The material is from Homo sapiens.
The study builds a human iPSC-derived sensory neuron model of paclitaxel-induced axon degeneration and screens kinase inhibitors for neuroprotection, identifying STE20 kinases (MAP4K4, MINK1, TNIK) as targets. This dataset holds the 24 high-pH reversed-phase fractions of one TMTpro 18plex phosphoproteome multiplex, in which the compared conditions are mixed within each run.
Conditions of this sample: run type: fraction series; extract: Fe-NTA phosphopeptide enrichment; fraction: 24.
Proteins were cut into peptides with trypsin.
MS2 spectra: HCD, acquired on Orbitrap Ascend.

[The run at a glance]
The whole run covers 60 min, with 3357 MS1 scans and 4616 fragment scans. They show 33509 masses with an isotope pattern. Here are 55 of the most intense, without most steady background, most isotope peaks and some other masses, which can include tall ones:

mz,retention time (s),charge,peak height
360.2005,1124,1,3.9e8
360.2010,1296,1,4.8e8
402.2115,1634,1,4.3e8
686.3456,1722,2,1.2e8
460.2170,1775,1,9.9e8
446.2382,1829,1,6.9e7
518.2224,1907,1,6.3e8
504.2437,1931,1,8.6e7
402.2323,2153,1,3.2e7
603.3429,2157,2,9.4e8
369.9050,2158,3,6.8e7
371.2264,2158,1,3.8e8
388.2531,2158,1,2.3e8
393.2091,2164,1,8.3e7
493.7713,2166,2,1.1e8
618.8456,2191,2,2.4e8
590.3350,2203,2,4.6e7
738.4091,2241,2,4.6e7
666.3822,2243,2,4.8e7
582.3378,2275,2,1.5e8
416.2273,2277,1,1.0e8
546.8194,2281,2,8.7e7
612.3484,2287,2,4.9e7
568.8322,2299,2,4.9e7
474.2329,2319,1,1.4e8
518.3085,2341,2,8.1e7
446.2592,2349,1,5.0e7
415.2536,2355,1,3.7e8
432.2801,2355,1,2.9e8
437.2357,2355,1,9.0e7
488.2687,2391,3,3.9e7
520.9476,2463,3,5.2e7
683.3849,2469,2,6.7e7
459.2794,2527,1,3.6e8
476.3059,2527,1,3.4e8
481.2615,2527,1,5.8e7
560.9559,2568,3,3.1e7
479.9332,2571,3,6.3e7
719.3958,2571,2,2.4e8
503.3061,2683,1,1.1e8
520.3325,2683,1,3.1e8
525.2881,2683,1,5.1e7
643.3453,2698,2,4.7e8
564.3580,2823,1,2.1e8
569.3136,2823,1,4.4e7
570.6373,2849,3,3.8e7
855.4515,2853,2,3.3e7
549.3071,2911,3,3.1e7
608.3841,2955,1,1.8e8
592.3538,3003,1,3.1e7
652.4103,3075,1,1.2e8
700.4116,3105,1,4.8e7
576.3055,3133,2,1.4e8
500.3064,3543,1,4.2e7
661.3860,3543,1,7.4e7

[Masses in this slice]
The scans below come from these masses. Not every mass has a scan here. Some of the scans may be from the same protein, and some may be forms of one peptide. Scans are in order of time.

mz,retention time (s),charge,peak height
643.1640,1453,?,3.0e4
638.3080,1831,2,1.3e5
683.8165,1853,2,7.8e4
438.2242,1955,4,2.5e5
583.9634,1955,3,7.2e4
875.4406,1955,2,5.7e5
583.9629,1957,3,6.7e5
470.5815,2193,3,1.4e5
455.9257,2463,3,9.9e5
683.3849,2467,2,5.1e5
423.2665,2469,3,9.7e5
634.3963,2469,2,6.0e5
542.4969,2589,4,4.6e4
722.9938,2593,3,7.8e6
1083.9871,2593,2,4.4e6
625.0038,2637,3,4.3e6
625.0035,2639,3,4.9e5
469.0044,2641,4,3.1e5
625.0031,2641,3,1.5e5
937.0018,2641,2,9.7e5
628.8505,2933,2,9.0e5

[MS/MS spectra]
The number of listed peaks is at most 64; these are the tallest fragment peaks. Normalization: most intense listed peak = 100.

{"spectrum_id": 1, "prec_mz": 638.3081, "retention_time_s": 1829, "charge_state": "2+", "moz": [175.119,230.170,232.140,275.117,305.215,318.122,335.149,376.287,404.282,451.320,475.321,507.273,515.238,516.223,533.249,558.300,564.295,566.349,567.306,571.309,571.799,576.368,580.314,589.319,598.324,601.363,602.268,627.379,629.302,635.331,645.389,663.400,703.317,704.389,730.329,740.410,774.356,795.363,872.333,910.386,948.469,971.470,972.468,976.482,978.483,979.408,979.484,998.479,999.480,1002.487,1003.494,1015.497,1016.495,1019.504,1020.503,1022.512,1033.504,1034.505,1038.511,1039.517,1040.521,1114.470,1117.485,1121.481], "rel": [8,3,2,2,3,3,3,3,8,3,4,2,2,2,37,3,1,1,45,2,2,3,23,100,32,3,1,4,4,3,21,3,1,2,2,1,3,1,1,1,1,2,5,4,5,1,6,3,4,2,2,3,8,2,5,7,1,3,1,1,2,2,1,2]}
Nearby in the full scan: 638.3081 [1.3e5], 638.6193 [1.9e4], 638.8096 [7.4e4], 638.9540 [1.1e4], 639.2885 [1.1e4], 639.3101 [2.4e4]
Proposed peptide: [TMTpro]-VATS[Phospho]PTC[Carbamidomethyl]R
Reliability: high, 99%
Fragment ions:
175.119 y1
305.215 cleaved tag
318.122 y2-NH3
335.149 y2
376.287 a1
404.282 b1
475.321 b2
515.238 y4-H2O
516.223 y4-NH3
533.249 y4
576.368 b3
589.319 precursor-H3PO4++
602.268 y5-H3PO4
629.302 precursor-H2O++
645.389 b4-H3PO4
703.317 y6-H3PO4
774.356 y7-H3PO4
872.333 y7

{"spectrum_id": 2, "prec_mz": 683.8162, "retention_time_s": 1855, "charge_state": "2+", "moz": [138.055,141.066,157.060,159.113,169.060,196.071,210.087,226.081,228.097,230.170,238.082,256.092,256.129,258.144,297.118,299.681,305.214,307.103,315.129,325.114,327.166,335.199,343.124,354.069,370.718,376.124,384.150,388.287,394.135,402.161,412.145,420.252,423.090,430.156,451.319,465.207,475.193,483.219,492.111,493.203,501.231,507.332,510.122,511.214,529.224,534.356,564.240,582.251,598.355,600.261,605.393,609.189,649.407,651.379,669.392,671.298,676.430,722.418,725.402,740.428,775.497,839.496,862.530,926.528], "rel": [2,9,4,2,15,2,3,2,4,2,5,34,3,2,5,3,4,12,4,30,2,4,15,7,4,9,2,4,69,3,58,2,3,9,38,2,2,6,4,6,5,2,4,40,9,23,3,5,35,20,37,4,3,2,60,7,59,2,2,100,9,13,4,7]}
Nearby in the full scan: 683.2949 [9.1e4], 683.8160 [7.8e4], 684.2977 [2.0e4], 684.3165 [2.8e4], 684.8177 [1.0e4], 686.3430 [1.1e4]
Proposed peptide: [Acetyl]-SGS[Phospho]SSVAAM[Oxidation]K[TMTpro]
Reliability: medium, 65%
Lower-ranked matches: [Acetyl]-S[Phospho]GSSSVAAM[Oxidation]K[TMTpro], very low, 30%
Too few site-determining ions to place the modification firmly.
Fragment ions under the best match:
169.060 b2-H2O
256.092 b3-H3PO4
258.144 SVA internal
305.214 cleaved tag
343.124 b4-H3PO4
354.069 b3
420.252 y5++
423.090 b4-H2O
430.156 b5-H3PO4
451.319 y1
510.122 b5-H2O
529.224 b6-H3PO4
534.356 y2-CH4SO
598.355 y2
600.261 b7-H3PO4
605.393 y3-CH4SO
609.189 b6-H2O
651.379 y3-H2O
669.392 y3
671.298 b8-H3PO4
676.430 y4-CH4SO
722.418 y4-H2O
740.428 y4
775.497 y5-CH4SO
839.496 y5
862.530 y6-CH4SO
926.528 y6

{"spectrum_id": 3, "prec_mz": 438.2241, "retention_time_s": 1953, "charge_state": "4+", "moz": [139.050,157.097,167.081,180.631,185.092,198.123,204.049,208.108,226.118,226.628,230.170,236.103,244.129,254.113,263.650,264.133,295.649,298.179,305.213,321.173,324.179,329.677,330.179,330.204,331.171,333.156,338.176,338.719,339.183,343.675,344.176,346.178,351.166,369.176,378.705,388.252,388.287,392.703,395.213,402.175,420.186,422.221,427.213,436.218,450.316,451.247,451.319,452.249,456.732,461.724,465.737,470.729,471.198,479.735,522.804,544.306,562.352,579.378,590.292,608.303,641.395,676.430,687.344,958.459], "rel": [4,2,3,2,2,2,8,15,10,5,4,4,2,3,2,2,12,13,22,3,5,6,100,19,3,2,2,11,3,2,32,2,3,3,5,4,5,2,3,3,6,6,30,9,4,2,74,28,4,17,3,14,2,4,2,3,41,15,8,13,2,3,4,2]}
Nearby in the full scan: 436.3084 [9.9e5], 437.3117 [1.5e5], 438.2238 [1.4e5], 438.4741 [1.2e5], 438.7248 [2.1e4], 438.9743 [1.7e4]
Proposed peptide: [TMTpro]-M[Oxidation]SS[Phospho]PPSSPQK[TMTpro]
Reliability: low, 60%
Lower-ranked matches: [TMTpro]-M[Oxidation]SSPPSS[Phospho]PQK[TMTpro], very low, 25%; [TMTpro]-M[Oxidation]S[Phospho]SPPSSPQK[TMTpro], very low, 10%
Too few site-determining ions to place the modification firmly.
Fragment ions under the best match:
305.213 cleaved tag
330.204 y3-NH3++
338.719 y3++
369.176 PPSS internal
422.221 precursor-CH4SO++++
451.319 y1
452.249 b1
522.804 y7++
562.352 y2-NH3
579.378 y2
608.303 b3-H3PO4
676.430 y3

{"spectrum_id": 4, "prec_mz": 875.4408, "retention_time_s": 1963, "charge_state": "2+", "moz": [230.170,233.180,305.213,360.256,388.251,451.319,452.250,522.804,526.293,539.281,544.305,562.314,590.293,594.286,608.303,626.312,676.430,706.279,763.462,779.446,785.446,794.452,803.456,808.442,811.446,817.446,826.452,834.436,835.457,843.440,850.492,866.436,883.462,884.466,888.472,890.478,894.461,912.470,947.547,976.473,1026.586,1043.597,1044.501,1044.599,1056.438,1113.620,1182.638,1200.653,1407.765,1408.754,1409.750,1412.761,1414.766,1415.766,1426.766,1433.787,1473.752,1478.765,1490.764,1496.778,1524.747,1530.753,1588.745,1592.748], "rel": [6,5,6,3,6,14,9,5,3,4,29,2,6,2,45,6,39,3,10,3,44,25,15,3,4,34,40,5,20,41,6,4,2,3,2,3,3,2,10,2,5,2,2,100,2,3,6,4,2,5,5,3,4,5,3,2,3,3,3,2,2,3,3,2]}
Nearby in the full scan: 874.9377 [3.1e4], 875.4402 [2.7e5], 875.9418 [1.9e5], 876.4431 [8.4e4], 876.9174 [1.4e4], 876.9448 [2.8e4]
Proposed peptide: [TMTpro]-M[Oxidation]SS[Phospho]PPSSPQK[TMTpro]
Reliability: high, 99%
Fragment ions:
305.213 cleaved tag
451.319 y1
452.250 b1
522.804 y7++
539.281 b2
594.286 PPSSPQ internal
608.303 b3-H3PO4
676.430 y3
706.279 b3
763.462 y4
826.452 precursor-H3PO4++
843.440 precursor-CH4SO++
850.492 y5
866.436 precursor-H2O++
947.547 y6
976.473 b7-H3PO4
1026.586 y7-H2O
1044.599 y7
1056.438 b7-H2O
1113.620 y8-H3PO4
1200.653 y9-H3PO4

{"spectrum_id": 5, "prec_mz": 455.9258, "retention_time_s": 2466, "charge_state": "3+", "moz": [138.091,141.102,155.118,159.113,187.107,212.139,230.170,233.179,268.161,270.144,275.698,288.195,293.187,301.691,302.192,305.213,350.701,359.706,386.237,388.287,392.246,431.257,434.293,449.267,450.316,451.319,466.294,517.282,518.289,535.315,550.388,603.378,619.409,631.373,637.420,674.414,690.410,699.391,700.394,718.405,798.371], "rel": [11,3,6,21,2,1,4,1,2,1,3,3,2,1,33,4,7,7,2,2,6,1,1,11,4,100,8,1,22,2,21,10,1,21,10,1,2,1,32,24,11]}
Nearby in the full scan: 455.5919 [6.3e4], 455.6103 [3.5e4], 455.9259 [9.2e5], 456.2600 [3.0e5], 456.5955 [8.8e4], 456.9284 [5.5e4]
Proposed peptide: [TMTpro]-SGS[Phospho]ISVK[TMTpro]
Reliability: high, 99%
Fragment ions:
159.113 SV-CO internal
187.107 SV internal
275.698 y2++
305.213 cleaved tag
392.246 b1
431.257 b2-H2O
434.293 y1-NH3
449.267 b2
451.319 y1
518.289 b3-H3PO4
550.388 y2
619.409 y3-H2O
631.373 b4-H3PO4
637.420 y3
718.405 b5-H3PO4
798.371 b5-H2O

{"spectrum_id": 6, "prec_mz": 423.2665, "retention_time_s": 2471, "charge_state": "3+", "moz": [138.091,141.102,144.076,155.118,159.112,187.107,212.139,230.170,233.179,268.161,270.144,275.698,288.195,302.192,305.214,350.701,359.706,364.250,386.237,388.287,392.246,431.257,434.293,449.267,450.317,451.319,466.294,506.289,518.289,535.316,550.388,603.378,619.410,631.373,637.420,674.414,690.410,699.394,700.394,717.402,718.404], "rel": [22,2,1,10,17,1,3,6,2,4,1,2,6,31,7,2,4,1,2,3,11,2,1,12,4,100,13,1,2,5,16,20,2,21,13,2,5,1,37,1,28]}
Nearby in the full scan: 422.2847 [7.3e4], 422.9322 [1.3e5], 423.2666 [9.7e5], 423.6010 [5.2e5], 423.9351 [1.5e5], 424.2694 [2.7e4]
Against scan 5, this peptide measures about 97.98 Da lighter. Shared peaks include that scan's b1, b2, y1, y2, y2++ and y3.
Proposed peptide: [TMTpro]-SGS[Dehydrated]ISVK[TMTpro]
Reliability: fairly high, 85%
Fragment ions:
159.112 SV-CO internal
187.107 SV internal
270.144 S[Dehydrated]IS internal
275.698 y2++
305.214 cleaved tag
364.250 a1
392.246 b1
431.257 b2-H2O
434.293 y1-NH3
449.267 b2
451.319 y1
518.289 b3
550.388 y2
603.378 a4
619.410 y3-H2O
631.373 b4
637.420 y3
690.410 a5
700.394 b5-H2O
718.404 b5

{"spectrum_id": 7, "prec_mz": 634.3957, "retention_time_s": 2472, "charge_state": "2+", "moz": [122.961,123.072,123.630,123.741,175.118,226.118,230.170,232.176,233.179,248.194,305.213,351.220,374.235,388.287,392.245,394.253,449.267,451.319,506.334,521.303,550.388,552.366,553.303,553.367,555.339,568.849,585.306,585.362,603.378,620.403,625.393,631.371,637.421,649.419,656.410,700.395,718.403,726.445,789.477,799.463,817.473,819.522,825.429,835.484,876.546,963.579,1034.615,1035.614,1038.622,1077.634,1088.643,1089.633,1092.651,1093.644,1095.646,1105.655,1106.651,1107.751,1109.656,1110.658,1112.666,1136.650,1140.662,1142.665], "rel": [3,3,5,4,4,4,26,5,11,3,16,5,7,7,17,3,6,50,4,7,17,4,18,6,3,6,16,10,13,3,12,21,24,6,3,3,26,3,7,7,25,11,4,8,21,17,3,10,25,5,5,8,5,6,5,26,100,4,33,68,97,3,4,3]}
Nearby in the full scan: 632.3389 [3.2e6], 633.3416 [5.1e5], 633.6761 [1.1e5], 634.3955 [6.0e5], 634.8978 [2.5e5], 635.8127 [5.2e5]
Same neutral mass as scan 6, in a different charge state and at about the same time. Shared peaks include that scan's b1, b2, b4, b5, y1, y2 and y3.
Proposed peptide: [TMTpro]-SGS[Dehydrated]ISVK[TMTpro]
Reliability: fairly high, 90%
Fragment ions:
305.213 cleaved tag
392.245 b1
449.267 b2
451.319 y1
550.388 y2
603.378 a4
625.393 precursor-H2O++
631.371 b4
637.421 y3
700.395 b5-H2O
718.403 b5
789.477 a6
799.463 b6-H2O
817.473 b6
819.522 y5
876.546 y6

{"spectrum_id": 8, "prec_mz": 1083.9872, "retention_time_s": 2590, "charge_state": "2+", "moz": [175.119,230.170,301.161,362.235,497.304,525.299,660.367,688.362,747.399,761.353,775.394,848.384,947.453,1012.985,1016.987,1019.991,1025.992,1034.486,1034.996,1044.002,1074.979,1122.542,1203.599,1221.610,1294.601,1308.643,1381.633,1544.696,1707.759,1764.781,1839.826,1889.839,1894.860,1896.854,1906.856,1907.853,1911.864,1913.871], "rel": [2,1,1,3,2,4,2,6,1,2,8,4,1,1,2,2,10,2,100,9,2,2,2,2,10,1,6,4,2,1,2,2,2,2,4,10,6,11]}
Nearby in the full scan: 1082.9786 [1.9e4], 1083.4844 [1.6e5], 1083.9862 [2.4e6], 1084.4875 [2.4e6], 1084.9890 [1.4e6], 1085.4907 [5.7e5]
Proposed peptide: [TMTpro]-GYYSPYSVSGSGSTAGS[Phospho]R
Reliability: medium, 70%
Lower-ranked matches: [TMTpro]-GYYSPYSVSGS[Phospho]GSTAGSR, very low, 10%; [TMTpro]-GYYSPYSVSGSGS[Phospho]TAGSR, very low, 10%; [TMTpro]-GYYSPYSVSGSGST[Phospho]AGSR, very low, 5%
Too few site-determining ions to place the modification firmly.
Fragment ions under the best match:
175.119 y1
301.161 y3-H3PO4
362.235 b1
497.304 a2
525.299 b2
660.367 a3
688.362 b3
747.399 a4
761.353 y9-H3PO4
775.394 b4
848.384 y10-H3PO4
947.453 y11-H3PO4
1034.486 y12-H3PO4
1034.996 precursor-H3PO4++
1074.979 precursor-H2O++
1122.542 b7
1203.599 b8-H2O
1221.610 b8
1294.601 y14-H3PO4
1308.643 b9
1381.633 y15-H3PO4
1544.696 y16-H3PO4
1707.759 y17-H3PO4
1894.860 b17-H3PO4

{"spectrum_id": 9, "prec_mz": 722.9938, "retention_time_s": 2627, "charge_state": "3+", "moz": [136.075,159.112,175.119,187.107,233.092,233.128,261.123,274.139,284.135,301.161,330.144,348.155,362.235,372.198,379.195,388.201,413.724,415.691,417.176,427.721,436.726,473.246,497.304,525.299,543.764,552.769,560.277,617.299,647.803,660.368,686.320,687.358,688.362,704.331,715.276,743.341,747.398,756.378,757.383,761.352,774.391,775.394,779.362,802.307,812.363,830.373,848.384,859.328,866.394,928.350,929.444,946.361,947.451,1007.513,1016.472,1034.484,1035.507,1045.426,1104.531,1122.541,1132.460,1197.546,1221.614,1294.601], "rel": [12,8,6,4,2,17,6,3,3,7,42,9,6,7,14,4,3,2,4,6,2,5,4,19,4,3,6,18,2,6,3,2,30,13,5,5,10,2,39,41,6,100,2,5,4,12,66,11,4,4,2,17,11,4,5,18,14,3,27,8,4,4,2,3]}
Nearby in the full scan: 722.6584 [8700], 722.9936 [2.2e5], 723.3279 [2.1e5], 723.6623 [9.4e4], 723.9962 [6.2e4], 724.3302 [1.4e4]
Proposed peptide: [TMTpro]-GYYSPYSVSGSGSTAGS[Phospho]R
Reliability: high, 98%
Fragment ions:
136.075 immonium Y
159.112 SV-CO internal
175.119 y1
187.107 SV internal
233.128 PY-CO internal
261.123 PY internal
274.139 SVS internal
301.161 y3-H3PO4
330.144 YSP-H2O internal
348.155 YSP internal
362.235 b1
372.198 y4-H3PO4
473.246 y5-H3PO4
497.304 a2
525.299 b2
560.277 y6-H3PO4
617.299 y7-H3PO4
647.803 y14-H3PO4++
660.368 a3
688.362 b3
704.331 y8-H3PO4
715.276 y7
747.398 a4
757.383 b4-H2O
761.352 y9-H3PO4
775.394 b4
802.307 y8
848.384 y10-H3PO4
859.328 y9
928.350 y10-H2O
946.361 y10
947.451 y11-H3PO4
1007.513 a6
1034.484 y12-H3PO4
1035.507 b6
1045.426 y11
1104.531 b7-H2O
1122.541 b7
1132.460 y12
1197.546 y13-H3PO4
1221.614 b8
1294.601 y14-H3PO4

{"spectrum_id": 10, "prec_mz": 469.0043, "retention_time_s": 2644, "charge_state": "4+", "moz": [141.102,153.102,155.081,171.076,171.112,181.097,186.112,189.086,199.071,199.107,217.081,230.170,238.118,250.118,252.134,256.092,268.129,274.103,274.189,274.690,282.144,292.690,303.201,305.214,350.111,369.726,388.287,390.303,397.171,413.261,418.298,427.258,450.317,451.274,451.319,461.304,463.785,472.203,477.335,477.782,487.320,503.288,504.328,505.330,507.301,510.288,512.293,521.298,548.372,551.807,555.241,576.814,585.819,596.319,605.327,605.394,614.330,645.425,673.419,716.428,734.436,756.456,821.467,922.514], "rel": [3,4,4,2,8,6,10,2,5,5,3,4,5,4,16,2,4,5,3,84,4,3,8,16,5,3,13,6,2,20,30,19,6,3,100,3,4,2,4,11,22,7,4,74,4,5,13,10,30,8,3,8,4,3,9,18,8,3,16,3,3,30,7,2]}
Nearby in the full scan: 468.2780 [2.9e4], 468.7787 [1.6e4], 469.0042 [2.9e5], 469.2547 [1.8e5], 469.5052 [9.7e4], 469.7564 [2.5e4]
Proposed peptide: [TMTpro]-LSPAT[Phospho]PTSEGPK[TMTpro]
Reliability: high, 99%
Fragment ions:
155.081 GP internal
171.076 TS-H2O internal
171.112 PT-CO internal
181.097 PT-H2O internal
189.086 TS internal
199.071 SE-H2O internal
199.107 PT internal
217.081 SE internal
256.092 SEG-H2O internal
274.103 SEG internal
274.690 y2++
303.201 y3++
305.214 cleaved tag
350.111 PAT[Phospho] internal
390.303 a1
418.298 b1
451.319 y1
472.203 PTSEG internal
477.335 a2
487.320 b2-H2O
505.330 b2
510.288 y7++
548.372 y2
551.807 y8-H3PO4++
605.394 y3
645.425 a4
673.419 b4
716.428 y4-H2O
734.436 y4
756.456 b5-H3PO4
821.467 y5
922.514 y6

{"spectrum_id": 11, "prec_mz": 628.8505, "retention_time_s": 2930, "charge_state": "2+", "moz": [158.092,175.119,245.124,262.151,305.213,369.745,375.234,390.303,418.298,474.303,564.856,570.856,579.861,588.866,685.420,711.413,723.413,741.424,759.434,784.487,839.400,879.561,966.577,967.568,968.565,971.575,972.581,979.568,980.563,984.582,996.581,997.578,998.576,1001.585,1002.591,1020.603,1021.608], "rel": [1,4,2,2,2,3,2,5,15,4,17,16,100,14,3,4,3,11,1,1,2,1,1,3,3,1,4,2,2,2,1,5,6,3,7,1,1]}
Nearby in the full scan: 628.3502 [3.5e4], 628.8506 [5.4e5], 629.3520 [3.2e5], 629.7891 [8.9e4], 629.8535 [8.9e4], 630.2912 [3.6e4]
Proposed peptide: [TMTpro]-IPS[Phospho]TVLSR
Reliability: low, 55%
Lower-ranked matches: [TMTpro]-IPST[Phospho]VLSR, low, 45%
Too few site-determining ions to place the modification firmly.
Fragment ions under the best match:
158.092 y1-NH3
175.119 y1
245.124 y2-NH3
262.151 y2
305.213 cleaved tag
375.234 y3
390.303 a1
418.298 b1
474.303 y4
579.861 precursor-H3PO4++
685.420 b4-H3PO4
741.424 y7-H3PO4
784.487 b5-H3PO4
839.400 y7

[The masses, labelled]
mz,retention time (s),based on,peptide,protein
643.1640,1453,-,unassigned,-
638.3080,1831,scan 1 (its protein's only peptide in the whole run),[TMTpro]-VATS[Phospho]PTC[Carbamidomethyl]R,INTU (rests on one peptide)
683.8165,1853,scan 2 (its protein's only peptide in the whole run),[Acetyl]-SGS[Phospho]SSVAAM[Oxidation]K[TMTpro] (site uncertain),GNG5 (rests on one peptide)
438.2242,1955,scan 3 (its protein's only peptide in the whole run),[TMTpro]-M[Oxidation]SS[Phospho]PPSSPQK[TMTpro] (site uncertain),FNDC3A (rests on one peptide)
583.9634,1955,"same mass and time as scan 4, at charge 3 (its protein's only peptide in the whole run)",[TMTpro]-M[Oxidation]SS[Phospho]PPSSPQK[TMTpro],FNDC3A (rests on one peptide)
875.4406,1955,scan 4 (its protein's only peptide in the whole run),[TMTpro]-M[Oxidation]SS[Phospho]PPSSPQK[TMTpro],FNDC3A (rests on one peptide)
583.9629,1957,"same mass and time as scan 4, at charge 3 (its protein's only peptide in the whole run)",[TMTpro]-M[Oxidation]SS[Phospho]PPSSPQK[TMTpro],FNDC3A (rests on one peptide)
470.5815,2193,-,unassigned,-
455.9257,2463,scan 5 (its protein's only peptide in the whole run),[TMTpro]-SGS[Phospho]ISVK[TMTpro],PNISR (rests on one peptide)
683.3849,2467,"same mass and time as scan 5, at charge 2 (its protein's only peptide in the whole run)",[TMTpro]-SGS[Phospho]ISVK[TMTpro],PNISR (rests on one peptide)
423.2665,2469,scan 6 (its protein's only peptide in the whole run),[TMTpro]-SGS[Dehydrated]ISVK[TMTpro],PNISR (rests on one peptide)
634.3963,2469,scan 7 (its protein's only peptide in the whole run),[TMTpro]-SGS[Dehydrated]ISVK[TMTpro],PNISR (rests on one peptide)
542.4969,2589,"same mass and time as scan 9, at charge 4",[TMTpro]-GYYSPYSVSGSGSTAGS[Phospho]R,PLEC
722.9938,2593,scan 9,[TMTpro]-GYYSPYSVSGSGSTAGS[Phospho]R,PLEC
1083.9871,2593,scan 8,[TMTpro]-GYYSPYSVSGSGSTAGS[Phospho]R (site uncertain),PLEC
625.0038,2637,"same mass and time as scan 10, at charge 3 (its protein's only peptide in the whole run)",[TMTpro]-LSPAT[Phospho]PTSEGPK[TMTpro],ZNF687 (rests on one peptide)
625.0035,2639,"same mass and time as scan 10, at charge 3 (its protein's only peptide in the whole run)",[TMTpro]-LSPAT[Phospho]PTSEGPK[TMTpro],ZNF687 (rests on one peptide)
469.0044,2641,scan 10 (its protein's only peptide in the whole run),[TMTpro]-LSPAT[Phospho]PTSEGPK[TMTpro],ZNF687 (rests on one peptide)
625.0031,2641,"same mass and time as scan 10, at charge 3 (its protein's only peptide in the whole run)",[TMTpro]-LSPAT[Phospho]PTSEGPK[TMTpro],ZNF687 (rests on one peptide)
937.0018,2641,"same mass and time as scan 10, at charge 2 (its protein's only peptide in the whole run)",[TMTpro]-LSPAT[Phospho]PTSEGPK[TMTpro],ZNF687 (rests on one peptide)
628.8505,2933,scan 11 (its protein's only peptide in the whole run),[TMTpro]-IPS[Phospho]TVLSR (site uncertain),LPAR3 (rests on one peptide)